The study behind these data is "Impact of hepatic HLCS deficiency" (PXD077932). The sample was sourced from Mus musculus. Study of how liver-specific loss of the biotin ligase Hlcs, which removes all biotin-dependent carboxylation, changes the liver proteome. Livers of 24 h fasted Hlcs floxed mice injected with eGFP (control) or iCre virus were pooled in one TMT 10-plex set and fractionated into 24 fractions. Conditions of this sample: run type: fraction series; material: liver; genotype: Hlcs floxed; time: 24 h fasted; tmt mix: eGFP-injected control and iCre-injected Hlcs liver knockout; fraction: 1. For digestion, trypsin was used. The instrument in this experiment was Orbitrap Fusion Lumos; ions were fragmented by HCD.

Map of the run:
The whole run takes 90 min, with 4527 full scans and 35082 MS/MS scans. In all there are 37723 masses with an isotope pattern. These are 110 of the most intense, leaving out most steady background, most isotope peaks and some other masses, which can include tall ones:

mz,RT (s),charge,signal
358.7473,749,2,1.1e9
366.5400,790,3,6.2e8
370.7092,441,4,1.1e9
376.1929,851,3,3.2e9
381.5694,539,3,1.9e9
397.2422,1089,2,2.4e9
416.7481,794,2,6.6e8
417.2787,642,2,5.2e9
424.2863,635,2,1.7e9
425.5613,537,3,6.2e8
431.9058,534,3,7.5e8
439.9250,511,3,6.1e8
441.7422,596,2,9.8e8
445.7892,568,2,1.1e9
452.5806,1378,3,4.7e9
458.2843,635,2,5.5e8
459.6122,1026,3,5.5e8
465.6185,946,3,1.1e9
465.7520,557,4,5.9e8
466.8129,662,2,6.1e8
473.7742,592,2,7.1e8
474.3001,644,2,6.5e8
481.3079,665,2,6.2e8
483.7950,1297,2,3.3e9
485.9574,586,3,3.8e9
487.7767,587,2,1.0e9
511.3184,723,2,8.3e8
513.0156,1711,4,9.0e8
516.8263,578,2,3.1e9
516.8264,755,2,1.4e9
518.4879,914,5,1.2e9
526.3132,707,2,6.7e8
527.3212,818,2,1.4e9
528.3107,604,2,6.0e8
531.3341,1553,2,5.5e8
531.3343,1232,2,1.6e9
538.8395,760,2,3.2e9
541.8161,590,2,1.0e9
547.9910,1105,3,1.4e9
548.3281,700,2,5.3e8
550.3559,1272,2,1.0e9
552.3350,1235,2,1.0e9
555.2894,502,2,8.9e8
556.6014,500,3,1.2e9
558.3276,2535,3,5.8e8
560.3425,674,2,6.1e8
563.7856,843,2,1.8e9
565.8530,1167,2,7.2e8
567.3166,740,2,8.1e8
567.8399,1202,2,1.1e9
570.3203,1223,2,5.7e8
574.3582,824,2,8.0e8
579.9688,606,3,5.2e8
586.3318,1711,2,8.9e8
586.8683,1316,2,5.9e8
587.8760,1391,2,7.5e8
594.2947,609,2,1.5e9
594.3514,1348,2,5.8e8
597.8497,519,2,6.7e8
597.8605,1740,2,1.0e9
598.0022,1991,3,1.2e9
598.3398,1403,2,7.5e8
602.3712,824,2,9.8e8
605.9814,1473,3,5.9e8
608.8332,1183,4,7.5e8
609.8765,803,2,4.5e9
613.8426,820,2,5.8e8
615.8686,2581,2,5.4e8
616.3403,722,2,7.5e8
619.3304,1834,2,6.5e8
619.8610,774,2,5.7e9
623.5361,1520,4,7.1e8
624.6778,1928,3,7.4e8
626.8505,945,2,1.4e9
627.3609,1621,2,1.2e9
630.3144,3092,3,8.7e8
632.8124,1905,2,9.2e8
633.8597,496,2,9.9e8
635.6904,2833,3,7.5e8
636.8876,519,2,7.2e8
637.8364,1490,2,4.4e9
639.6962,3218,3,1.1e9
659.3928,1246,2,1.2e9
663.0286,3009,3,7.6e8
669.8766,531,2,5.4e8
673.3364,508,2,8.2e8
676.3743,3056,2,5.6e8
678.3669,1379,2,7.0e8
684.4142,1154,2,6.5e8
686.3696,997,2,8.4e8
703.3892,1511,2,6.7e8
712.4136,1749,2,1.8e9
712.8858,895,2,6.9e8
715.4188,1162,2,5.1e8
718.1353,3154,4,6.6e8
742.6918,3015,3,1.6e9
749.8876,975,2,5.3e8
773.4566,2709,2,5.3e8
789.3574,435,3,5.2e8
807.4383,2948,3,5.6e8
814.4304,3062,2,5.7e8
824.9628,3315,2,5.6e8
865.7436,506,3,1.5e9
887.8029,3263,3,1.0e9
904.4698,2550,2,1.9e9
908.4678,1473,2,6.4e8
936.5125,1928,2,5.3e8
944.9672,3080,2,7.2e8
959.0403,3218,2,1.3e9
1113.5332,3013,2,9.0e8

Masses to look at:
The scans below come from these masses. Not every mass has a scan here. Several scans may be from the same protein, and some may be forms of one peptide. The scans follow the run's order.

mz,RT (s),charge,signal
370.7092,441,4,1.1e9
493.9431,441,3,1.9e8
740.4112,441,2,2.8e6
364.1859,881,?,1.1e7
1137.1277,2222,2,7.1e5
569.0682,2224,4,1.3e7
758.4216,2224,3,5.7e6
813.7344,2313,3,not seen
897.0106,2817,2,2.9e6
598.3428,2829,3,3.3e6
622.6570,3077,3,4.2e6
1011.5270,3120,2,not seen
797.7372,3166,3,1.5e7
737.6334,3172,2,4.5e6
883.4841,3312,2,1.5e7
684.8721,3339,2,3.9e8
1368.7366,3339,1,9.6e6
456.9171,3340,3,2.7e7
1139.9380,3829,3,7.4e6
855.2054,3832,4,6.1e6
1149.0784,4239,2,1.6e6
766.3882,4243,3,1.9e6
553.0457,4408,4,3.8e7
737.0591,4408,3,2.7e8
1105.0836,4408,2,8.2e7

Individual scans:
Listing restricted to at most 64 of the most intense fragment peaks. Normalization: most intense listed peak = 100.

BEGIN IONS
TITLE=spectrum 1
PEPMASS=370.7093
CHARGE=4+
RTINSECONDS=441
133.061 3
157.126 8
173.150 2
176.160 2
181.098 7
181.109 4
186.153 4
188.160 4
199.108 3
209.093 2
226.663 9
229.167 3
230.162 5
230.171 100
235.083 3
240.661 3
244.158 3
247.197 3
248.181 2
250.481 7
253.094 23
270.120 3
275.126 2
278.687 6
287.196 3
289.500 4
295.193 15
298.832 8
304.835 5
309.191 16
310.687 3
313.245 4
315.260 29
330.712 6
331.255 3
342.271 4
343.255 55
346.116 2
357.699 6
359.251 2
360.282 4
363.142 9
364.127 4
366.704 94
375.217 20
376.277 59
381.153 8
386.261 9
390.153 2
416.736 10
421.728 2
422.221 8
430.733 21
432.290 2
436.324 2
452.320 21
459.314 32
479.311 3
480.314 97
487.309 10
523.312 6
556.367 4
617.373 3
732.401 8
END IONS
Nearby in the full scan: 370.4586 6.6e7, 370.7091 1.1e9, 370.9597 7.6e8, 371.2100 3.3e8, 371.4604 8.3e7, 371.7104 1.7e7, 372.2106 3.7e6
Peak identities: cleaved tag (230.171) | b2++ (240.661) | internal HD (253.094) | internal HH (275.126) | y3-CH4SO++ (278.687) | b3++ (309.191) | y3++ (310.687) | a1+ (315.260) | b1+ (343.255) | b4-H2O++ (357.699) | y1-NH3+ (359.251) | b4++ (366.704) | y1+ (376.277) | internal HDQ (381.153) | internal HHD (390.153) | b5-H2O++ (421.728) | b5-NH3++ (422.221) | b5++ (430.733) | a2+ (452.320) | y2-CH4SO+ (459.314) | b2+ (480.314) | y2+ (523.312) | y3-CH4SO+ (556.367) | b3+ (617.373) | b4+ (732.401)
Likeliest peptide: [+229.1629]-IHHDQPM[+15.9949]K[+229.1629]
ID confidence: 99%
Other possibilities: none

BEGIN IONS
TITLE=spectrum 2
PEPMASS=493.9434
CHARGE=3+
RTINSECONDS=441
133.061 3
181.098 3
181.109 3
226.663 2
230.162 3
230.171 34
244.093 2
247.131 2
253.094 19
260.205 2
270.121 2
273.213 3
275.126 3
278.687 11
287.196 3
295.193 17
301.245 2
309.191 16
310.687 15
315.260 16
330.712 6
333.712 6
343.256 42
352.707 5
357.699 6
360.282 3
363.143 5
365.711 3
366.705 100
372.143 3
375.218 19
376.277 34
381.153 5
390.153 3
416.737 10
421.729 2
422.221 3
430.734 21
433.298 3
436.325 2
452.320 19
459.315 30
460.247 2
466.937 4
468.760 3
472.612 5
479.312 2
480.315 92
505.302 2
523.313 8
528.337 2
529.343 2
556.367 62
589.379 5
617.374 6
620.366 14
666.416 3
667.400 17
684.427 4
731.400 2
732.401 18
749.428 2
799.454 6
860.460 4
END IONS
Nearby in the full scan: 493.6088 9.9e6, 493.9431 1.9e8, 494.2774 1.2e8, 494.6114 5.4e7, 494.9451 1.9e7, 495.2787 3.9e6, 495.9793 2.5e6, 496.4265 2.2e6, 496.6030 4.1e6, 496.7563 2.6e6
The same neutral mass as scan 1, in a different charge state and at about the same time. Recurring here: that scan's b3+, b3++, b4+, b4++, b5++, y1+, y2+ and y3++.
Peak identities: cleaved tag (230.171) | internal DQ (244.093) | internal HH-CO (247.131) | internal HD (253.094) | internal HH (275.126) | y3-CH4SO++ (278.687) | b3++ (309.191) | y3++ (310.687) | a1+ (315.260) | b1+ (343.256) | b4-H2O++ (357.699) | b4++ (366.705) | y1+ (376.277) | internal HDQ (381.153) | internal HHD (390.153) | b5-H2O++ (421.729) | b5-NH3++ (422.221) | b5++ (430.734) | a2+ (452.320) | y2-CH4SO+ (459.315) | prec-CH4SO+++ (472.612) | b2+ (480.315) | y2-H2O+ (505.302) | y2+ (523.313) | y3-CH4SO+ (556.367) | a3+ (589.379) | b3+ (617.374) | y3+ (620.366) | y4-CH4SO+ (684.427) | y4-NH3+ (731.400) | b4+ (732.401) | y5-CH4SO+ (799.454) | b5+ (860.460)
Likeliest peptide: [+229.1629]-IHHDQPM[+15.9949]K[+229.1629]
ID confidence: 99%
Other possibilities: none

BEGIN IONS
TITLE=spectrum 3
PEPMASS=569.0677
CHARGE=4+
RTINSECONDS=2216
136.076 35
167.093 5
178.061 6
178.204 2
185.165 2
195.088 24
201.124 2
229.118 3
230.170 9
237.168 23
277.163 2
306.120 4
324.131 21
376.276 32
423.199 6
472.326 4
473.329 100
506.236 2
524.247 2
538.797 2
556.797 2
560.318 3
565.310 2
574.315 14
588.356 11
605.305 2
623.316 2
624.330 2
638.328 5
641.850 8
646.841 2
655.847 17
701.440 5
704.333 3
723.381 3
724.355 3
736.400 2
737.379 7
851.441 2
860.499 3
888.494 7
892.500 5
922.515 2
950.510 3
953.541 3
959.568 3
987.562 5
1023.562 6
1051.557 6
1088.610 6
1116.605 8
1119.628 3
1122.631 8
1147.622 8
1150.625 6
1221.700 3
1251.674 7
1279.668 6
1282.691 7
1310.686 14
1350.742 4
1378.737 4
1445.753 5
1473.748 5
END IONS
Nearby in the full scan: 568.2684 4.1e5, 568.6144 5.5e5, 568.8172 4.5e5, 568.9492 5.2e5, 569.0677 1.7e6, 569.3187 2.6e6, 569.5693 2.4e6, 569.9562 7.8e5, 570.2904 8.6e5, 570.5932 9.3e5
Peak identities: imm. Y (136.076) | a2+ (167.093) | b2+ (195.088) | internal VT (201.124) | internal EV (229.118) | cleaved tag (230.170) | y2++ (237.168) | b3-H2O+ (306.120) | b3+ (324.131) | y1+ (376.276) | b4+ (423.199) | y2+ (473.329) | b5-H2O+ (506.236) | b5+ (524.247) | b10++ (538.797) | b11-H2O++ (565.310) | b11++ (574.315) | y3+ (588.356) | b6-H2O+ (605.305) | b6+ (623.316) | b12-H2O++ (646.841) | b12++ (655.847) | y4+ (701.440) | b7+ (736.400) | b13++ (737.379) | b8+ (892.500) | a11+ (1119.628) | b11+ (1147.622) | a12+ (1282.691) | b12+ (1310.686) | a13+ (1445.753) | b13+ (1473.748)
Likeliest peptide: GHEVTVLRPSAYYVLDPK[+229.1629]
ID confidence: 99%
Other possibilities: none

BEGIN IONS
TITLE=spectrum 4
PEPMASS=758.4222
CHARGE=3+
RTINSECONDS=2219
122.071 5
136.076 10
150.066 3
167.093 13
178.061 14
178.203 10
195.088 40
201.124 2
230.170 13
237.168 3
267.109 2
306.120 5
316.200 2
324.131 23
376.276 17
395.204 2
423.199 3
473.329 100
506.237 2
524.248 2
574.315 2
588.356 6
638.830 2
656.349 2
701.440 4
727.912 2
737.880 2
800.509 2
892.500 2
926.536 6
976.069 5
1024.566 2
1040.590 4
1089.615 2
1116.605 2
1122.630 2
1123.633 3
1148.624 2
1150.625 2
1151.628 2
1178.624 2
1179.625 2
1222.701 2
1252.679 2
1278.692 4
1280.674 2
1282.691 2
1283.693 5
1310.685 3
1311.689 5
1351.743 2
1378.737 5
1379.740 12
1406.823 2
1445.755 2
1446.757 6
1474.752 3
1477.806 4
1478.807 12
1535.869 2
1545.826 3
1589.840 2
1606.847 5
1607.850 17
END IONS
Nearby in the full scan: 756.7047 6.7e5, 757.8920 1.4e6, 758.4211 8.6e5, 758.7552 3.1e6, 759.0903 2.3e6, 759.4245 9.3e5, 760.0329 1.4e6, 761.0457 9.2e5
The same neutral mass as scan 3, in a different charge state and at about the same time. The peaks in common include scan 3's b8+, b11++, b12+, y1+, y2+, y2++, y3+ and y4+.
Peak identities: imm. Y (136.076) | a2+ (167.093) | b2+ (195.088) | internal VT (201.124) | cleaved tag (230.170) | y2++ (237.168) | internal HE (267.109) | b3-H2O+ (306.120) | b3+ (324.131) | y1+ (376.276) | a4+ (395.204) | b4+ (423.199) | y2+ (473.329) | b5-H2O+ (506.237) | b5+ (524.248) | b11++ (574.315) | y3+ (588.356) | y4+ (701.440) | y5+ (800.509) | b8+ (892.500) | a12+ (1282.691) | b12+ (1310.685)
Likeliest peptide: GHEVTVLRPSAYYVLDPK[+229.1629]
ID confidence: 99%
Other possibilities: none

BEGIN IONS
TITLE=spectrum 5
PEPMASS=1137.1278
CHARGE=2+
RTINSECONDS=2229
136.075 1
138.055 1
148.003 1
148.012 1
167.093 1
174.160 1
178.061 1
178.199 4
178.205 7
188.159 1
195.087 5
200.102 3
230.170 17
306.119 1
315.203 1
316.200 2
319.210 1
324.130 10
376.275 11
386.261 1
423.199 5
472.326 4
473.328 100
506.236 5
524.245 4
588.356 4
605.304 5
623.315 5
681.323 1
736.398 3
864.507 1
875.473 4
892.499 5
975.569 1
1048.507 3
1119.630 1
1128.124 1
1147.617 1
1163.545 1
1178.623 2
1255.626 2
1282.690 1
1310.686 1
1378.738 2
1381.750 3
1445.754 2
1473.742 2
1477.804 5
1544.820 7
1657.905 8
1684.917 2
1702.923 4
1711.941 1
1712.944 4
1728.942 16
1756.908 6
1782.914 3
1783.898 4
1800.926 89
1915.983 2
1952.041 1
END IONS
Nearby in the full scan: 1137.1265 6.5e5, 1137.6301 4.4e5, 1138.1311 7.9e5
The same neutral mass as scan 3, in a different charge state and at about the same time. The peaks in common include that scan's b7+, b8+, b11+, b12+, b13+, y1+, y2+ and y3+.
Peak identities: imm. Y (136.075) | a2+ (167.093) | b2+ (195.087) | cleaved tag (230.170) | b3-H2O+ (306.119) | b3+ (324.130) | y1+ (376.275) | b4+ (423.199) | y2+ (473.328) | b5-H2O+ (506.236) | b5+ (524.245) | y3+ (588.356) | b6-H2O+ (605.304) | b6+ (623.315) | internal PSAYYV (681.323) | b7+ (736.398) | a8+ (864.507) | b8-NH3+ (875.473) | b8+ (892.499) | y15++ (975.569) | a11+ (1119.630) | prec-H2O++ (1128.124) | b11+ (1147.617) | a12+ (1282.690) | b12+ (1310.686) | y10+ (1381.750) | a13+ (1445.754) | b13+ (1473.742) | b16-H2O+ (1782.914) | b16-NH3+ (1783.898) | b16+ (1800.926)
Likeliest peptide: GHEVTVLRPSAYYVLDPK[+229.1629]
ID confidence: 99%
Other possibilities: none

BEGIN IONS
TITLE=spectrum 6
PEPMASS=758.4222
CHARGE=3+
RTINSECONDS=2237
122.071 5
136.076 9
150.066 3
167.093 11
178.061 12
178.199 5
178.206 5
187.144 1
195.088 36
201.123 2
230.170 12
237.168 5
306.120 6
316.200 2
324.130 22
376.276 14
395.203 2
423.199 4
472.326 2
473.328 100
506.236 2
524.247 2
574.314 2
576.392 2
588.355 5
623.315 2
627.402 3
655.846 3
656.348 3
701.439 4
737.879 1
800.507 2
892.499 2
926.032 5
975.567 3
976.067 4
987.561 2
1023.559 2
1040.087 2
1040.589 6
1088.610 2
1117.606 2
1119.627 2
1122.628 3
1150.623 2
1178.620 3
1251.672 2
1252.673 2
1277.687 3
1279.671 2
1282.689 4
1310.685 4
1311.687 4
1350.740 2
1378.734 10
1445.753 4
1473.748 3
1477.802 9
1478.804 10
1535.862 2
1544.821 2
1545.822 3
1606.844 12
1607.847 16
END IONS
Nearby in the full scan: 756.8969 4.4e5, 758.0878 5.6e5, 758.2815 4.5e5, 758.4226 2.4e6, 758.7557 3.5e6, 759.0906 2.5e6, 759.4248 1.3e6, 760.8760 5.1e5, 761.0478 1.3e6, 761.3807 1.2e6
Same precursor as scan 4 and at about the same time. The peaks in common include scan 4's b11++, b12+, y1+, y2+, y2++, y3+, y4+ and y5+.
Peak identities: imm. Y (136.076) | a2+ (167.093) | b2+ (195.088) | internal VT (201.123) | cleaved tag (230.170) | y2++ (237.168) | b3-H2O+ (306.120) | b3+ (324.130) | y1+ (376.276) | a4+ (395.203) | b4+ (423.199) | y2+ (473.328) | b5-H2O+ (506.236) | b5+ (524.247) | b11++ (574.314) | y3+ (588.355) | b6+ (623.315) | b12++ (655.846) | b12++ isotope (656.348) | y4+ (701.439) | y5+ (800.507) | b8+ (892.499) | y14++ (926.032) | y15++ (975.567) | y15++ isotope (976.067) | y16++ (1040.087) | a12+ (1282.689) | b12+ (1310.685) | b12+ isotope (1311.687) | a13+ (1445.753) | b13+ (1473.748)
Likeliest peptide: GHEVTVLRPSAYYVLDPK[+229.1629]
ID confidence: 99%
Other possibilities: none

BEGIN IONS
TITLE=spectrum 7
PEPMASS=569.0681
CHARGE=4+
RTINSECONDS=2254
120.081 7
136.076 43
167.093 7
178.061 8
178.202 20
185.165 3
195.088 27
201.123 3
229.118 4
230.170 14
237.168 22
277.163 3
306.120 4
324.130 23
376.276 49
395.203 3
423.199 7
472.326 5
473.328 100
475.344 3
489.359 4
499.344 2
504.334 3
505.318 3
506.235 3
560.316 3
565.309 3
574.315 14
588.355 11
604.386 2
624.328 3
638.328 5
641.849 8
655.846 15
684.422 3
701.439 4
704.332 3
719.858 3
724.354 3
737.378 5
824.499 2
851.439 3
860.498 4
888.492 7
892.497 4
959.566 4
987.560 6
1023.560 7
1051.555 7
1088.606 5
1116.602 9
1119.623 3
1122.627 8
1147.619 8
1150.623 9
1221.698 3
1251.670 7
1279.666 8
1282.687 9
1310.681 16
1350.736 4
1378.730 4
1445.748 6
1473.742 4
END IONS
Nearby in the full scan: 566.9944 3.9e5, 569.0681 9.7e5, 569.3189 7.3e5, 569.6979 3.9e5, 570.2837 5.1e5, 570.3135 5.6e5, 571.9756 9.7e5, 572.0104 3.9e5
Same neutral mass as scan 4, in a different charge state. Recurring here: scan 4's b8+, b11++, b12+, y1+, y2+, y2++, y3+ and y4+.
Peak identities: imm. Y (136.076) | a2+ (167.093) | b2+ (195.088) | internal VT (201.123) | internal EV (229.118) | cleaved tag (230.170) | y2++ (237.168) | b3-H2O+ (306.120) | b3+ (324.130) | y1+ (376.276) | a4+ (395.203) | b4+ (423.199) | y2+ (473.328) | b5-H2O+ (506.235) | b11-H2O++ (565.309) | b11++ (574.315) | y3+ (588.355) | b12++ (655.846) | y4+ (701.439) | b13++ (737.378) | b8+ (892.497) | a11+ (1119.623) | b11+ (1147.619) | a12+ (1282.687) | b12+ (1310.681) | a13+ (1445.748) | b13+ (1473.742)
Likeliest peptide: GHEVTVLRPSAYYVLDPK[+229.1629]
ID confidence: 99%
Other possibilities: none

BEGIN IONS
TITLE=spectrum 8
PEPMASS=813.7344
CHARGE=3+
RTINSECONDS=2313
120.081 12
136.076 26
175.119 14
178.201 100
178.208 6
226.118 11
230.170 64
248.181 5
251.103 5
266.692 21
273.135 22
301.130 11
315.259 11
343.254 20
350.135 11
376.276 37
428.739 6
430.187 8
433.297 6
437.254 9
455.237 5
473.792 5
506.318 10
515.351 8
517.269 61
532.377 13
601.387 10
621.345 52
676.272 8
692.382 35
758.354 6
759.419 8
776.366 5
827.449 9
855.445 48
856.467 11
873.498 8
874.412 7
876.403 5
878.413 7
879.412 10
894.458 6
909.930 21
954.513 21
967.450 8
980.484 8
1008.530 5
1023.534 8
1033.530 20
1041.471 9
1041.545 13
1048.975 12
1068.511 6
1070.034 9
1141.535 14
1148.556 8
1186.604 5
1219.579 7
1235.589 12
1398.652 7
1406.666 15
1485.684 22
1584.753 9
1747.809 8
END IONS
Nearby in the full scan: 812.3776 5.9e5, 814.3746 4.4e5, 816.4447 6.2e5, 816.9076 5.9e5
Peak identities: imm. Y (136.076) | cleaved tag (230.170) | internal SY (251.103) | y2++ (266.692) | a1+ (315.259) | b1+ (343.254) | internal YDA (350.135) | y1+ (376.276) | y5-NH3++ (428.739) | y5++ (437.254) | b2+ (506.318) | y2-NH3+ (515.351) | y6++ (517.269) | y2+ (532.377) | b3+ (621.345) | b4+ (692.382) | y4-NH3+ (759.419) | a5+ (827.449) | b5+ (855.445) | y5-NH3+ (856.467) | y5+ (873.498) | y12++ (874.412) | y13++ (909.930) | b6+ (954.513) | y14++ (967.450) | b7-H2O+ (1023.534) | y6+ (1033.530) | b7+ (1041.545) | y15++ (1048.975) | y7+ (1148.556) | b8-H2O+ (1186.604) | y8+ (1235.589) | y9+ (1398.652) | b10+ (1406.666) | y10+ (1485.684) | y11+ (1584.753) | y12+ (1747.809)
Likeliest peptide: [+229.1629]-LYDAYVSYSDC[+57.0215]PEDRK[+229.1629]
ID confidence: 99%
Other possibilities: none

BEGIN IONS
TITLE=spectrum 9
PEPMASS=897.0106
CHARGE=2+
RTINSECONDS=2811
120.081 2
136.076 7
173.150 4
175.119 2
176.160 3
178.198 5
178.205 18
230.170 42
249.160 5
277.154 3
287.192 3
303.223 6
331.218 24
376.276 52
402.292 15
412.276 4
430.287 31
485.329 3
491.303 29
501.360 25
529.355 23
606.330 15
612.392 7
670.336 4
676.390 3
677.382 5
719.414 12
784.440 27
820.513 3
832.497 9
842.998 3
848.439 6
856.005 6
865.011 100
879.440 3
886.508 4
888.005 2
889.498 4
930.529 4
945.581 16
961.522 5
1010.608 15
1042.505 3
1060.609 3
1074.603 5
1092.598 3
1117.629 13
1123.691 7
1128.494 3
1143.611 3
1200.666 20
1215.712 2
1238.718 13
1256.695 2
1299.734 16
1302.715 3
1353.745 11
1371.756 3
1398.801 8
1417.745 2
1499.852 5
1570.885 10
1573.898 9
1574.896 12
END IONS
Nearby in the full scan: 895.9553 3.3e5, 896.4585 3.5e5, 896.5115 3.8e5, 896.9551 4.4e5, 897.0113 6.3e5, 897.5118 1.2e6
Peak identities: cleaved tag (230.170) | a1+ (303.223) | b1+ (331.218) | y1+ (376.276) | a2+ (402.292) | b2-H2O+ (412.276) | b2+ (430.287) | y2+ (491.303) | a3+ (501.360) | b3+ (529.355) | y3+ (606.330) | b4-CH4SO+ (612.392) | b4+ (676.390) | y4+ (719.414) | b6-CH4SO+ (784.440) | y5+ (832.497) | b6+ (848.439) | prec-CH4SO++ (865.011) | prec-H2O++ (888.005) | y6+ (945.581) | b7+ (961.522) | b8-CH4SO+ (1010.608) | y7+ (1060.609) | b8+ (1074.603) | y8+ (1117.629) | b9-CH4SO+ (1123.691) | y9-CH4SO+ (1200.666) | b10-CH4SO+ (1238.718) | y10-CH4SO+ (1299.734) | b10+ (1302.715) | b11-CH4SO+ (1353.745) | y11-CH4SO+ (1398.801) | b11+ (1417.745)
Likeliest peptide: [+229.1629]-TVVM[+15.9949]GDLLIDDK[+229.1629]
ID confidence: 99%
Other possibilities: none

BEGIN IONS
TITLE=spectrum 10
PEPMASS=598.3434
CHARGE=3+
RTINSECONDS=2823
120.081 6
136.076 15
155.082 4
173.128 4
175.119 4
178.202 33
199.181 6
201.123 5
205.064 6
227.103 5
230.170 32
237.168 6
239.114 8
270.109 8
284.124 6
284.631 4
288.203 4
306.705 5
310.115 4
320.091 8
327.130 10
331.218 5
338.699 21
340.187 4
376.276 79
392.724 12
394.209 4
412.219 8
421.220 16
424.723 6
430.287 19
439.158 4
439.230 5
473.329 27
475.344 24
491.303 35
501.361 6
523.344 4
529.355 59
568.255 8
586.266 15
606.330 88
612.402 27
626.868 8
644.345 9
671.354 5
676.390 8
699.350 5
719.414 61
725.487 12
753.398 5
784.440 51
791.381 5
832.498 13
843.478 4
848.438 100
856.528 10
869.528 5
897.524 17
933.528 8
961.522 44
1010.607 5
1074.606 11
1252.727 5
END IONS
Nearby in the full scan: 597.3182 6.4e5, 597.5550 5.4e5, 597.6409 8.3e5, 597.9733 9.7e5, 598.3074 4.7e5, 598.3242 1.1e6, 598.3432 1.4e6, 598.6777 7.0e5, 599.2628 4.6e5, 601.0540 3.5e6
The same neutral mass as scan 9, at another charge and at about the same time. Recurring here: that scan's b6+, b7+, b8+, y1+, y2+, y3+, y4+ and y5+.
Peak identities: internal M[+15.9949]G (205.064) | cleaved tag (230.170) | internal M[+15.9949]GD (320.091) | b1+ (331.218) | y1+ (376.276) | b2+ (430.287) | y2+ (491.303) | a3+ (501.361) | b3+ (529.355) | y3+ (606.330) | b4+ (676.390) | y4+ (719.414) | b6-CH4SO+ (784.440) | y5+ (832.498) | b6+ (848.438) | b7-CH4SO+ (897.524) | a7+ (933.528) | b7+ (961.522) | b8-CH4SO+ (1010.607) | b8+ (1074.606)
Likeliest peptide: [+229.1629]-TVVM[+15.9949]GDLLIDDK[+229.1629]
ID confidence: 99%
Other possibilities: none

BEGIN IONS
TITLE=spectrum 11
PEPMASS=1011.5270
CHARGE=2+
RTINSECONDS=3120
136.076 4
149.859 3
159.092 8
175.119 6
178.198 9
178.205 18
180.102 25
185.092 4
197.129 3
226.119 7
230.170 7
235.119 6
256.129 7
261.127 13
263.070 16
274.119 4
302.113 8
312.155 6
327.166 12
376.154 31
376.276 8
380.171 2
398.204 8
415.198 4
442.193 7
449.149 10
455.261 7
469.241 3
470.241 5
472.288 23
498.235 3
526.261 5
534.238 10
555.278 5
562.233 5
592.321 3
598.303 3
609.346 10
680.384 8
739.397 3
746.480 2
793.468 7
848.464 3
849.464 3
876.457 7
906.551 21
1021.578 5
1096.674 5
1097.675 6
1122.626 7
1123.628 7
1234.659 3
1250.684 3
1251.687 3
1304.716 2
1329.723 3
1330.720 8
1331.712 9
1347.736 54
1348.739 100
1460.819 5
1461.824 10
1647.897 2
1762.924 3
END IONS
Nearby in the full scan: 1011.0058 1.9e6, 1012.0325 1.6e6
Peak identities: imm. W (159.092) | y1+ (175.119) | b2-CH4SO+ (197.129) | b2+ (261.127) | b3-CH4SO+ (312.155) | internal PQT (327.166) | b3+ (376.154) | internal DWL (415.198) | internal PQTD (442.193) | internal M[+15.9949]DW (449.149) | y4-NH3+ (455.261) | y4+ (472.288) | b4-CH4SO+ (498.235) | a4+ (534.238) | internal PQTDL (555.278) | b4+ (562.233) | y5-NH3+ (592.321) | y5+ (609.346) | y6+ (680.384) | y7+ (793.468) | y8+ (906.551) | y9+ (1021.578) | y10+ (1122.626) | y10+ isotope (1123.628) | y11+ (1250.684) | y11+ isotope (1251.687) | y12-H2O+ (1329.723) | y12-NH3+ (1330.720) | y12-NH3+ isotope (1331.712) | y12+ (1347.736) | y13+ (1460.819)
Likeliest peptide: IM[+15.9949]DWLPQTDLLAHPSIR
ID confidence: 99%
Other possibilities: none

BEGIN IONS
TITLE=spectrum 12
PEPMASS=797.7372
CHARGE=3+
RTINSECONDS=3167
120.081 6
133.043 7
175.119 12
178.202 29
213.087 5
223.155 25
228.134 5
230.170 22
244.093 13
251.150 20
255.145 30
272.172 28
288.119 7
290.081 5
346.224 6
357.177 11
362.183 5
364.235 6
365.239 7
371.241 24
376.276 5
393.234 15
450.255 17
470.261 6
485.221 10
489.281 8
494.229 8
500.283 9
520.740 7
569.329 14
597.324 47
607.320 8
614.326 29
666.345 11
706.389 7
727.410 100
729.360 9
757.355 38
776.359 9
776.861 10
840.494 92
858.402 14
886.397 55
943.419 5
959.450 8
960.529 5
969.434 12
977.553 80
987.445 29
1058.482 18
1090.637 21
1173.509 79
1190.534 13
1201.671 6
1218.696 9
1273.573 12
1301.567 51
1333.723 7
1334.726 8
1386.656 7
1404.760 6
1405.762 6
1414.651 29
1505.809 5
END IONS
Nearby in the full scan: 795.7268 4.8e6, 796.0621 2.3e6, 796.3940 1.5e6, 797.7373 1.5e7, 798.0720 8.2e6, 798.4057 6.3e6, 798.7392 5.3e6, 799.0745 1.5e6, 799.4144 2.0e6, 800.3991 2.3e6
Peak identities: imm. F (120.081) | imm. C(cam) (133.043) | y1+ (175.119) | internal LH-CO (223.155) | internal LN (228.134) | cleaved tag (230.170) | internal DQ (244.093) | internal LH (251.150) | y2-NH3+ (255.145) | y2+ (272.172) | internal TAD (288.119) | internal C[+57.0215]E (290.081) | internal DQL (357.177) | internal LHI (364.235) | a1+ (365.239) | y3+ (371.241) | b1+ (393.234) | b2+ (450.255) | internal ILNE (470.261) | y8++ (489.281) | y4+ (500.283) | a3+ (569.329) | b3+ (597.324) | y5+ (614.326) | y6+ (727.410) | a4+ (729.360) | b4+ (757.355) | b11++ (776.359) | b11++ isotope (776.861) | y7+ (840.494) | a5+ (858.402) | b5+ (886.397) | a6+ (959.450) | y8-NH3+ (960.529) | b6-H2O+ (969.434) | y8+ (977.553) | b6+ (987.445) | b7+ (1058.482) | y9+ (1090.637) | b8+ (1173.509) | y10-NH3+ (1201.671) | y10+ (1218.696) | a9+ (1273.573) | b9+ (1301.567) | y11+ (1333.723) | y11+ isotope (1334.726) | a10+ (1386.656) | y12+ (1404.760) | y12+ isotope (1405.762) | b10+ (1414.651) | y13+ (1505.809)
Likeliest peptide: [+229.1629]-YGFC[+57.0215]ETADQLHILNEVPR
ID confidence: 99%
Other possibilities: none

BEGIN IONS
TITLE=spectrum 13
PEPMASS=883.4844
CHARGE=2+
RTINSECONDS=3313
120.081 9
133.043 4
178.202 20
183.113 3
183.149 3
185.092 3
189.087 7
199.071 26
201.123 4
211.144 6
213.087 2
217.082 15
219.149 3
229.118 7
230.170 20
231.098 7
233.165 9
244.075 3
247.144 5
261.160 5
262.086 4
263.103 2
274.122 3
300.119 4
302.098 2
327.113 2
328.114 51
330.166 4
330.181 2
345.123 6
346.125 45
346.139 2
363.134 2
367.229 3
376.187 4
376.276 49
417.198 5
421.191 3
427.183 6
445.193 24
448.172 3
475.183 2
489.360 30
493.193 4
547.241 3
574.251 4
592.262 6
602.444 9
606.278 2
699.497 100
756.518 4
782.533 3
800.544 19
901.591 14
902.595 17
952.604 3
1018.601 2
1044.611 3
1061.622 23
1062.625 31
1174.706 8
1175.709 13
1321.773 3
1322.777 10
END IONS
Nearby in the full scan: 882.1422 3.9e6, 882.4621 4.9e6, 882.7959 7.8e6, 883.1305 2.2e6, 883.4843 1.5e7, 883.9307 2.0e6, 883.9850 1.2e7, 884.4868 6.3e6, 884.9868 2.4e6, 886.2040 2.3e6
Peak identities: imm. F (120.081) | imm. C(cam) (133.043) | internal PL-CO (183.149) | a2+ (189.087) | b2-H2O+ (199.071) | internal EV-CO (201.123) | internal PL (211.144) | internal TE-H2O (213.087) | b2+ (217.082) | internal VF-CO (219.149) | internal EV (229.118) | cleaved tag (230.170) | internal TE (231.098) | internal FI-CO (233.165) | internal C[+57.0215]T-H2O (244.075) | internal VF (247.144) | internal FI (261.160) | internal C[+57.0215]T (262.086) | internal IC[+57.0215] (274.122) | b3-H2O+ (328.114) | internal TEV (330.166) | internal C[+57.0215]TT-H2O (345.123) | b3+ (346.125) | internal C[+57.0215]TT (363.134) | internal EVF (376.187) | y1+ (376.276) | a4+ (417.198) | internal FIC[+57.0215] (421.191) | b4-H2O+ (427.183) | b4+ (445.193) | y2+ (489.360) | b5-H2O+ (574.251) | b5+ (592.262) | y3+ (602.444) | y4+ (699.497) | y5-H2O+ (782.533) | y5+ (800.544) | y6+ (901.591) | y7+ (1061.622) | y8+ (1174.706) | y9+ (1321.773)
Likeliest peptide: DTEVFIC[+57.0215]TTPLLK[+229.1629]
ID confidence: 99%
Other possibilities: none

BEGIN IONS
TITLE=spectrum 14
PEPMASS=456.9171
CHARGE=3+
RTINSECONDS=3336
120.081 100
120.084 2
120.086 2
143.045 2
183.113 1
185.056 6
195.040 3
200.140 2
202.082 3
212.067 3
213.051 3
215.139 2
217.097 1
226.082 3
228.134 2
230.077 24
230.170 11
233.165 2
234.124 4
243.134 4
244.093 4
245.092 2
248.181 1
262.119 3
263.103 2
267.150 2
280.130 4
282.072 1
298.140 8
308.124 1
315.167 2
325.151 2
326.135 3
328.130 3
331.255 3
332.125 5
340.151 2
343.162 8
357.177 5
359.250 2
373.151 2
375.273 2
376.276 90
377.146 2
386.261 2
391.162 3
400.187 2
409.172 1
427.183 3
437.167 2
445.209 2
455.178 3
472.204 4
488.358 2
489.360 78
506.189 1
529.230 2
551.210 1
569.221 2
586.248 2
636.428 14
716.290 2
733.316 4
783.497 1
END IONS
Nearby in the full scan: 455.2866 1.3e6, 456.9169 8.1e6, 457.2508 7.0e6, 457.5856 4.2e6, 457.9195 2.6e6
Peak identities: imm. F (120.081) | internal NL-CO (200.140) | a2+ (202.082) | b2-H2O+ (212.067) | b2-NH3+ (213.051) | internal LE-CO (215.139) | internal EN-H2O (226.082) | internal NL (228.134) | b2+ (230.077) | cleaved tag (230.170) | internal NF-CO (234.124) | internal LE (243.134) | internal EN (244.093) | internal NF (262.119) | a3+ (315.167) | b3-H2O+ (325.151) | b3-NH3+ (326.135) | b3+ (343.162) | internal NLE (357.177) | y1-NH3+ (359.250) | internal ENF-H2O (373.151) | y1+ (376.276) | internal ENF (391.162) | b4-NH3+ (455.178) | b4+ (472.204) | y2+ (489.360) | b5-NH3+ (569.221) | b5+ (586.248) | y3+ (636.428) | b6-NH3+ (716.290) | b6+ (733.316) | y4+ (783.497)
Likeliest peptide: DNLENFFIK[+229.1629]
ID confidence: 99%
Other possibilities: none

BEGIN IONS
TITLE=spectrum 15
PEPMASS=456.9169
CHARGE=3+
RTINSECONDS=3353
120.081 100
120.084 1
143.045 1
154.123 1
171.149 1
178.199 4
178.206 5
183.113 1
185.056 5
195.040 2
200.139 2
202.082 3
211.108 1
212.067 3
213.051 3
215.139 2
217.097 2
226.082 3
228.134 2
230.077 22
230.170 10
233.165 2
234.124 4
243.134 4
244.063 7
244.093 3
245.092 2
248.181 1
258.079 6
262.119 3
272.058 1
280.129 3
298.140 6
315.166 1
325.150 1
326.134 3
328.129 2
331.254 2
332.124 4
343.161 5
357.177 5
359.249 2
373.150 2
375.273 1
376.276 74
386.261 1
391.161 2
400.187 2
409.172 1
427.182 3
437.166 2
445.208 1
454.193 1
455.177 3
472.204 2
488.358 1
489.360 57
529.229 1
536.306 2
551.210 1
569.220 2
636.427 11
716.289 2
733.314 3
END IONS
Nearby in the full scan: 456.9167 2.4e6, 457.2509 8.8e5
Same precursor as scan 14 and at about the same time. The peaks in common include that scan's b2+, b3+, b4+, b6+, y1+, y2+ and y3+.
Peak identities: imm. F (120.081) | internal NL-CO (200.139) | a2+ (202.082) | b2-H2O+ (212.067) | b2-NH3+ (213.051) | internal LE-CO (215.139) | internal EN-H2O (226.082) | internal NL (228.134) | b2+ (230.077) | cleaved tag (230.170) | internal NF-CO (234.124) | internal LE (243.134) | internal EN (244.093) | internal NF (262.119) | a3+ (315.166) | b3-H2O+ (325.150) | b3-NH3+ (326.134) | b3+ (343.161) | internal NLE (357.177) | y1-NH3+ (359.249) | internal ENF-H2O (373.150) | y1+ (376.276) | internal ENF (391.161) | b4-H2O+ (454.193) | b4-NH3+ (455.177) | b4+ (472.204) | y2+ (489.360) | b5-NH3+ (569.220) | y3+ (636.427) | b6-NH3+ (716.289) | b6+ (733.314)
Likeliest peptide: DNLENFFIK[+229.1629]
ID confidence: 99%
Other possibilities: none

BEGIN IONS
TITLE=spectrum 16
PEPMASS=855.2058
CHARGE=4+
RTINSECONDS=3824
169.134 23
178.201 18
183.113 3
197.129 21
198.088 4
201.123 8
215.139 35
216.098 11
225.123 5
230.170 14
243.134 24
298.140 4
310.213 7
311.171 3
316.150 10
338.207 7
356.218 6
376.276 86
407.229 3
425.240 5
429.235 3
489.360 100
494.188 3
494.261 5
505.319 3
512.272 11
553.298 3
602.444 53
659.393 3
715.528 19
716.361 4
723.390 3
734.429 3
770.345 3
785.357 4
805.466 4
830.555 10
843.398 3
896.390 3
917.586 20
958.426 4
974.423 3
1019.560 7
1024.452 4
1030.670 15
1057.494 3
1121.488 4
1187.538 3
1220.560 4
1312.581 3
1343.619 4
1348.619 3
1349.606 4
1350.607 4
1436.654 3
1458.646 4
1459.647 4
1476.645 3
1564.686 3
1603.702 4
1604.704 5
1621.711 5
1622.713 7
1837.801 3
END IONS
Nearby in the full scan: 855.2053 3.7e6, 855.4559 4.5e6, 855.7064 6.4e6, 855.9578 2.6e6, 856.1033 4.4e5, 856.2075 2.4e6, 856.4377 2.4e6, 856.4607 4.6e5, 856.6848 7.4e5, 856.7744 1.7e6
Peak identities: internal PV-CO (169.134) | internal LS-H2O (183.113) | internal PV (197.129) | internal SQ-H2O (198.088) | internal LS (201.123) | a2+ (215.139) | internal SQ (216.098) | b2-H2O+ (225.123) | cleaved tag (230.170) | b2+ (243.134) | internal LSD-H2O (298.140) | internal PVL (310.213) | internal LSD (316.150) | b3-H2O+ (338.207) | b3+ (356.218) | y1+ (376.276) | b4-H2O+ (425.240) | internal LSDL (429.235) | y2+ (489.360) | internal SQYD (494.188) | internal PVLSD (512.272) | b5-H2O+ (553.298) | y3+ (602.444) | y4+ (715.528) | b6-H2O+ (716.361) | y13-H2O++ (805.466) | y5+ (830.555) | y6+ (917.586) | y7+ (1030.670) | b24-NH3++ (1343.619)
Likeliest peptide: EILSQYDSTIQEHFVEGSQPVLSDLLLK[+229.1629]
ID confidence: 90%
Other possibilities: none

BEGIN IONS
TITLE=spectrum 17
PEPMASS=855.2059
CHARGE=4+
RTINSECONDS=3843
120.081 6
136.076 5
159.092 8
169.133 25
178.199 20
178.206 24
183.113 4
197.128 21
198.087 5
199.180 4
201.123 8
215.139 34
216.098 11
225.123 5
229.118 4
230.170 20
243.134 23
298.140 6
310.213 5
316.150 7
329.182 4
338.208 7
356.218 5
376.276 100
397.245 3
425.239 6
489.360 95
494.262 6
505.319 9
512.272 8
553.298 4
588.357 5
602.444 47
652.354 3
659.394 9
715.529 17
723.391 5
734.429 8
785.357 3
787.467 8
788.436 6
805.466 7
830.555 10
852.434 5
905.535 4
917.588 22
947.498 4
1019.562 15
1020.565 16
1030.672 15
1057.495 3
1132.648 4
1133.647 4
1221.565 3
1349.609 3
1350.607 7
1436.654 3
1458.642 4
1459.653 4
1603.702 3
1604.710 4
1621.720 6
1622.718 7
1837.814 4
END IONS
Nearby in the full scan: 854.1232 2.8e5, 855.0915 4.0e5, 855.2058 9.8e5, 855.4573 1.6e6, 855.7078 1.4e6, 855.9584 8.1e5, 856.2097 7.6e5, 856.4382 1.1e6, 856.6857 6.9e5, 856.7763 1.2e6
The same precursor as scan 16 and at about the same time. Recurring here: scan 16's b3+, y1+, y2+, y3+, y4+, y5+, y6+ and y7+.
Peak identities: imm. F (120.081) | imm. Y (136.076) | internal PV-CO (169.133) | internal LS-H2O (183.113) | internal PV (197.128) | internal SQ-H2O (198.087) | internal LS (201.123) | a2+ (215.139) | internal SQ (216.098) | b2-H2O+ (225.123) | internal VE (229.118) | cleaved tag (230.170) | b2+ (243.134) | internal LSD-H2O (298.140) | internal PVL (310.213) | internal LSD (316.150) | internal LSQ (329.182) | b3-H2O+ (338.208) | b3+ (356.218) | y1+ (376.276) | internal PVLS (397.245) | b4-H2O+ (425.239) | y2+ (489.360) | internal PVLSD (512.272) | b5-H2O+ (553.298) | y3+ (602.444) | y4+ (715.529) | y13-H2O++ (805.466) | y5+ (830.555) | y6+ (917.588) | y7+ (1030.672)
Likeliest peptide: EILSQYDSTIQEHFVEGSQPVLSDLLLK[+229.1629]
ID confidence: 90%
Other possibilities: none

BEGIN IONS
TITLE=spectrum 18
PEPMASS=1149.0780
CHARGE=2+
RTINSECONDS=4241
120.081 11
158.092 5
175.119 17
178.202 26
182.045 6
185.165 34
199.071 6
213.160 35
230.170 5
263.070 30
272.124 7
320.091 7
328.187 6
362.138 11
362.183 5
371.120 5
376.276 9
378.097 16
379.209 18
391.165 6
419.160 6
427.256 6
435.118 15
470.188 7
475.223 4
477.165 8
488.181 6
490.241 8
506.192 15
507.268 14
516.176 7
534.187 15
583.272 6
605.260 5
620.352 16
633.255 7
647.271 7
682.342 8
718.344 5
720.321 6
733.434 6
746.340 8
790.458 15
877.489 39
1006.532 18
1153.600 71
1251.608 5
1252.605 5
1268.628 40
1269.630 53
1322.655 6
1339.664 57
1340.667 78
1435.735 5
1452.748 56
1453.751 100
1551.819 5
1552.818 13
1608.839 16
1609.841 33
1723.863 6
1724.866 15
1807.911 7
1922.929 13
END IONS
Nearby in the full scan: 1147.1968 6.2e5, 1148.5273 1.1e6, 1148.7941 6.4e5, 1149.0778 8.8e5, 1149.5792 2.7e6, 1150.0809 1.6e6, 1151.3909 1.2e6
Peak identities: imm. F (120.081) | y1-NH3+ (158.092) | y1+ (175.119) | a2+ (185.165) | b2+ (213.160) | internal DM[+15.9949] (263.070) | internal DGV (272.124) | internal M[+15.9949]DG (320.091) | internal LVD (328.187) | internal VDM[+15.9949] (362.138) | y3-NH3+ (362.183) | internal DM[+15.9949]D (378.097) | y3+ (379.209) | internal M[+15.9949]DGV (419.160) | b4+ (427.256) | internal DM[+15.9949]DG (435.118) | internal LVDM[+15.9949] (475.223) | internal VDM[+15.9949]D (477.165) | y4-NH3+ (490.241) | y4+ (507.268) | y5+ (620.352) | b7-CH4SO+ (682.342) | a7+ (718.344) | y6+ (733.434) | b7+ (746.340) | y7+ (790.458) | y8+ (877.489) | y9+ (1006.532) | y10+ (1153.600) | y11-NH3+ (1251.608) | y11-NH3+ isotope (1252.605) | y11+ (1268.628) | y11+ isotope (1269.630) | y12+ (1339.664) | y12+ isotope (1340.667) | y13-NH3+ (1435.735) | y13+ (1452.748) | y14+ (1551.819) | y15+ (1608.839) | y16+ (1723.863)
Likeliest peptide: VLVDM[+15.9949]DGVLADFESGLLQGFR
ID confidence: 99%
Other possibilities: none

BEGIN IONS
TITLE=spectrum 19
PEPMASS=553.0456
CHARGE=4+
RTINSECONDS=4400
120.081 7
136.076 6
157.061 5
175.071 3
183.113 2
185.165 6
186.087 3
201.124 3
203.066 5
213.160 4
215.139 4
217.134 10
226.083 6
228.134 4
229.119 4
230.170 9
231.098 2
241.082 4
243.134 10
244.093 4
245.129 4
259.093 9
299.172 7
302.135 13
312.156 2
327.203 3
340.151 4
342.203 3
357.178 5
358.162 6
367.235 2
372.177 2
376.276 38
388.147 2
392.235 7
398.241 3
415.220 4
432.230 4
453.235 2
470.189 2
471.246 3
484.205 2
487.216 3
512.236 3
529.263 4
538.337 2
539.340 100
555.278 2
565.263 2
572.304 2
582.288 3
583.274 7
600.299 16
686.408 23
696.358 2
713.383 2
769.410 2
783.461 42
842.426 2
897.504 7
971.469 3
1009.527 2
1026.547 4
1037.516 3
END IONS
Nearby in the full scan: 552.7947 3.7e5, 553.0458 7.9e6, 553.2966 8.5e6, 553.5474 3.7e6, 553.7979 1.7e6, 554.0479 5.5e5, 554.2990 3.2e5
Peak identities: imm. F (120.081) | imm. Y (136.076) | a2+ (175.071) | internal VL-CO (185.165) | internal NA (186.087) | internal EV-CO (201.124) | b2+ (203.066) | internal VL (213.160) | internal LE-CO (215.139) | internal PF-CO (217.134) | internal EN-H2O (226.083) | internal LN (228.134) | internal EV (229.119) | cleaved tag (230.170) | internal EE-CO (231.098) | internal EE-H2O (241.082) | internal LE (243.134) | internal EN (244.093) | internal PF (245.129) | internal EE (259.093) | internal LNA (299.172) | b3+ (302.135) | internal VLN (327.203) | internal EEV-H2O (340.151) | internal EVI (342.203) | internal IEN (357.178) | internal EEV (358.162) | internal LEE (372.177) | y1+ (376.276) | y4++ (392.235) | internal VLNA (398.241) | b4+ (415.220) | internal LEEV (471.246) | b5-NH3+ (512.236) | b5+ (529.263) | y2+ (539.340) | a6+ (572.304) | b6-H2O+ (582.288) | b6-NH3+ (583.274) | b6+ (600.299) | y3+ (686.408) | b7-NH3+ (696.358) | b7+ (713.383) | y4+ (783.461) | b8+ (842.426) | y5+ (897.504) | b9+ (971.469) | y6-NH3+ (1009.527) | y6+ (1026.547)
Likeliest peptide: SDVLNALEEVIENPFYK[+229.1629]
ID confidence: 99%
Other possibilities: none

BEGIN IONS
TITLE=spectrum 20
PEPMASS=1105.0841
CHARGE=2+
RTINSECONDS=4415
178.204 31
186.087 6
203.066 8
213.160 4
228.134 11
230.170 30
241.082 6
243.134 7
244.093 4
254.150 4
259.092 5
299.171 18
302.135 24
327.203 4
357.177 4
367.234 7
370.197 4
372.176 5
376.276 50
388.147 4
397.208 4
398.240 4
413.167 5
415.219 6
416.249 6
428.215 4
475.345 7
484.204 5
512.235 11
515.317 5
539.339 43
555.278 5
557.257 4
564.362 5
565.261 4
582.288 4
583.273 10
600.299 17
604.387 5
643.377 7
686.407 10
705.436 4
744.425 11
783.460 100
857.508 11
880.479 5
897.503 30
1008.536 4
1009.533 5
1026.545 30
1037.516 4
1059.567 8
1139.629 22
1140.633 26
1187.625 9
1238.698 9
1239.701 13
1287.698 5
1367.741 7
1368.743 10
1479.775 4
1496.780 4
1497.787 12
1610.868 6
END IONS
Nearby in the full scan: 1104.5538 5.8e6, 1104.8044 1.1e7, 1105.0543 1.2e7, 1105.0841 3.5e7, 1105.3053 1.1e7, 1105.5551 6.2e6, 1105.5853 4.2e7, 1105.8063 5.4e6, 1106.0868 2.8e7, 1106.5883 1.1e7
The same neutral mass as scan 19, in a different charge state and at about the same time. The peaks in common include that scan's b4+, b6+, y1+, y2+, y3+, y4+, y5+ and y6+.
Peak identities: internal NA (186.087) | b2+ (203.066) | internal VL (213.160) | internal LN (228.134) | cleaved tag (230.170) | internal EE-H2O (241.082) | internal LE (243.134) | internal EN (244.093) | internal EE (259.092) | internal LNA (299.171) | b3+ (302.135) | internal VLN (327.203) | internal IEN (357.177) | internal LEE (372.176) | y1+ (376.276) | b4-H2O+ (397.208) | internal VLNA (398.240) | b4+ (415.219) | internal NALE (428.215) | b5-NH3+ (512.235) | y2+ (539.339) | b6-H2O+ (582.288) | b6-NH3+ (583.273) | b6+ (600.299) | y3+ (686.407) | y4+ (783.460) | y5-NH3+ (880.479) | y5+ (897.503) | y6-H2O+ (1008.536) | y6-H2O+ isotope (1009.533) | y6+ (1026.545) | y7+ (1139.629) | y7+ isotope (1140.633) | y8+ (1238.698) | y8+ isotope (1239.701) | y9+ (1367.741) | y9+ isotope (1368.743) | y10+ (1496.780)
Likeliest peptide: SDVLNALEEVIENPFYK[+229.1629]
ID confidence: 99%
Other possibilities: none

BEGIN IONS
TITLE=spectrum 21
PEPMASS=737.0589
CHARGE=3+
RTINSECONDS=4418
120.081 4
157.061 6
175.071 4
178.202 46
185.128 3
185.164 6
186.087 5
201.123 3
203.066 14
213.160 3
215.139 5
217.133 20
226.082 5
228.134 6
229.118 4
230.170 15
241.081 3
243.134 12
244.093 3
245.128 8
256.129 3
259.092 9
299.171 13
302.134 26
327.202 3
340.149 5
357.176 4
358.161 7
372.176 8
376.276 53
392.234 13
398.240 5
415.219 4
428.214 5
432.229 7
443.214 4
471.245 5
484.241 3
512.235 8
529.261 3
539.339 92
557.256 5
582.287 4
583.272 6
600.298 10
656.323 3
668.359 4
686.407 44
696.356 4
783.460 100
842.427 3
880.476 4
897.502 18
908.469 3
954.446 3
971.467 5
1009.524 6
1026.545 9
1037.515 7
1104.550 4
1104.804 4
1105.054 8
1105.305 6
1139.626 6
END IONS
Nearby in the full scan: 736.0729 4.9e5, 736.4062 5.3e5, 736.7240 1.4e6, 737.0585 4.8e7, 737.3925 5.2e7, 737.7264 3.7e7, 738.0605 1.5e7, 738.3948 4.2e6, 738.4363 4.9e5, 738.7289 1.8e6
Same neutral mass as scan 20, at another charge and at about the same time. Recurring here: that scan's b6+, y1+, y2+, y3+, y4+, y5+, y6+ and y7+.
Peak identities: imm. F (120.081) | a2+ (175.071) | internal AL (185.128) | internal VL-CO (185.164) | internal NA (186.087) | internal EV-CO (201.123) | b2+ (203.066) | internal VL (213.160) | internal LE-CO (215.139) | internal PF-CO (217.133) | internal EN-H2O (226.082) | internal LN (228.134) | internal EV (229.118) | cleaved tag (230.170) | internal EE-H2O (241.081) | internal LE (243.134) | internal EN (244.093) | internal PF (245.128) | internal EE (259.092) | internal LNA (299.171) | b3+ (302.134) | internal VLN (327.202) | internal EEV-H2O (340.149) | internal IEN (357.176) | internal EEV (358.161) | internal LEE (372.176) | y1+ (376.276) | y4++ (392.234) | internal VLNA (398.240) | b4+ (415.219) | internal NALE (428.214) | internal ALEE (443.214) | internal LEEV (471.245) | b5-NH3+ (512.235) | b5+ (529.261) | y2+ (539.339) | b6-H2O+ (582.287) | b6-NH3+ (583.272) | b6+ (600.298) | y3+ (686.407) | b7-NH3+ (696.356) | y4+ (783.460) | b8+ (842.427) | y5-NH3+ (880.476) | y5+ (897.502) | b9-NH3+ (954.446) | b9+ (971.467) | y6-NH3+ (1009.524) | y6+ (1026.545) | y7+ (1139.626)
Likeliest peptide: SDVLNALEEVIENPFYK[+229.1629]
ID confidence: 99%
Other possibilities: none

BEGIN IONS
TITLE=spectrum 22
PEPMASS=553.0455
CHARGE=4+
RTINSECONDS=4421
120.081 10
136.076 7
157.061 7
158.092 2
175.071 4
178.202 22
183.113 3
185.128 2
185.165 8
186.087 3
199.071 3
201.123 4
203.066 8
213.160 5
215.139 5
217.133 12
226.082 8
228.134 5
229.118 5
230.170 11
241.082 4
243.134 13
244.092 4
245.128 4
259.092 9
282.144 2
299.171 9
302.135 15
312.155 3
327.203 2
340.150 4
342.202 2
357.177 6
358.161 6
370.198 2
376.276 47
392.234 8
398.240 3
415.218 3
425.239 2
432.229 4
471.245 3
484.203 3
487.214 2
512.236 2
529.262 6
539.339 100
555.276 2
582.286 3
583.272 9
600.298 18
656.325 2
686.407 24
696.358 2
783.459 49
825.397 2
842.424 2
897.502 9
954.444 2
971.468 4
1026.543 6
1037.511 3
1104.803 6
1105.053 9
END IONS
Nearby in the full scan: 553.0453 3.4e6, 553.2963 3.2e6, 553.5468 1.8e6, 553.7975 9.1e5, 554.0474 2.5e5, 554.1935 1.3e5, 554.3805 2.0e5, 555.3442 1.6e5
The same precursor as scan 19 and at about the same time. The peaks in common include scan 19's b9+, y1+, y2+, y3+, y4+, y4++, y5+ and y6+.
Peak identities: imm. F (120.081) | imm. Y (136.076) | internal NA-CO (158.092) | a2+ (175.071) | internal AL (185.128) | internal VL-CO (185.165) | internal NA (186.087) | internal EV-CO (201.123) | b2+ (203.066) | internal VL (213.160) | internal LE-CO (215.139) | internal PF-CO (217.133) | internal EN-H2O (226.082) | internal LN (228.134) | internal EV (229.118) | cleaved tag (230.170) | internal EE-H2O (241.082) | internal LE (243.134) | internal EN (244.092) | internal PF (245.128) | internal EE (259.092) | internal LNA (299.171) | b3+ (302.135) | internal VLN (327.203) | internal EEV-H2O (340.150) | internal EVI (342.202) | internal IEN (357.177) | internal EEV (358.161) | y1+ (376.276) | y4++ (392.234) | internal VLNA (398.240) | b4+ (415.218) | internal LEEV (471.245) | b5-NH3+ (512.236) | b5+ (529.262) | y2+ (539.339) | b6-H2O+ (582.286) | b6-NH3+ (583.272) | b6+ (600.298) | y3+ (686.407) | b7-NH3+ (696.358) | y4+ (783.459) | b8-NH3+ (825.397) | b8+ (842.424) | y5+ (897.502) | b9-NH3+ (954.444) | b9+ (971.468) | y6+ (1026.543)
Likeliest peptide: SDVLNALEEVIENPFYK[+229.1629]
ID confidence: 99%
Other possibilities: none

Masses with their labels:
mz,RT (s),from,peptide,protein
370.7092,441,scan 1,[+229.1629]-IHHDQPM[+15.9949]K[+229.1629],Ugt2b17
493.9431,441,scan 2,[+229.1629]-IHHDQPM[+15.9949]K[+229.1629],Ugt2b17
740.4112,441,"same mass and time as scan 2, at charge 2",[+229.1629]-IHHDQPM[+15.9949]K[+229.1629],Ugt2b17
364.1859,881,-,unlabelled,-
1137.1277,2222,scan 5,GHEVTVLRPSAYYVLDPK[+229.1629],Ugt2b17
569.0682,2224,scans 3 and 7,GHEVTVLRPSAYYVLDPK[+229.1629],Ugt2b17
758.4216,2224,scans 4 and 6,GHEVTVLRPSAYYVLDPK[+229.1629],Ugt2b17
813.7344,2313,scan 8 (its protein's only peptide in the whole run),[+229.1629]-LYDAYVSYSDC[+57.0215]PEDRK[+229.1629],Sigirr (rests on one peptide)
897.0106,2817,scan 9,[+229.1629]-TVVM[+15.9949]GDLLIDDK[+229.1629],Nt5c
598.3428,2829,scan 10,[+229.1629]-TVVM[+15.9949]GDLLIDDK[+229.1629],Nt5c
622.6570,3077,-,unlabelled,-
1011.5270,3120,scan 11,IM[+15.9949]DWLPQTDLLAHPSIR,Ugt3a2
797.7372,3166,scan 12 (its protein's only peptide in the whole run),[+229.1629]-YGFC[+57.0215]ETADQLHILNEVPR,C8g (rests on one peptide)
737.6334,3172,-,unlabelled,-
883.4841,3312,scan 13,DTEVFIC[+57.0215]TTPLLK[+229.1629],Nt5c
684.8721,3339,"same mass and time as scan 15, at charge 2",DNLENFFIK[+229.1629],Ugt2b17
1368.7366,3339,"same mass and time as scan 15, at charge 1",DNLENFFIK[+229.1629],Ugt2b17
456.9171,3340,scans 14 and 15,DNLENFFIK[+229.1629],Ugt2b17
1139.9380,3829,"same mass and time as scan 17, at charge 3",EILSQYDSTIQEHFVEGSQPVLSDLLLK[+229.1629],Ugt3a2
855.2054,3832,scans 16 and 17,EILSQYDSTIQEHFVEGSQPVLSDLLLK[+229.1629],Ugt3a2
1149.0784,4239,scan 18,VLVDM[+15.9949]DGVLADFESGLLQGFR,Nt5c
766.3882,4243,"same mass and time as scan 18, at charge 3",VLVDM[+15.9949]DGVLADFESGLLQGFR,Nt5c
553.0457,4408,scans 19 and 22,SDVLNALEEVIENPFYK[+229.1629],Ugt2b17
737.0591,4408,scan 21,SDVLNALEEVIENPFYK[+229.1629],Ugt2b17
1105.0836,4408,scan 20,SDVLNALEEVIENPFYK[+229.1629],Ugt2b17

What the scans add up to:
- Scans 1, 2, 3, 4, 5, 6, 7, 14, 15, 19, 20, 21 and 22: 4 peptides of UDP-glucuronosyltransferase 2B17 (Ugt2b17, P17717). These scans cover residues 50-67, 84-92, 424-440 and 449-456 of its 530 residues.
- Scans 9, 10, 13 and 18: 3 peptides of 5'(3')-deoxyribonucleotidase, cytosolic type (Nt5c, Q9JM14). These scans cover residues 9-29, 94-106 and 137-148 of its 200 residues.
- Scans 11, 16 and 17: 2 peptides of UDP-glucuronosyltransferase 3A2 (Ugt3a2, Q8JZZ0). These scans cover residues 216-243 and 348-364 of its 523 residues.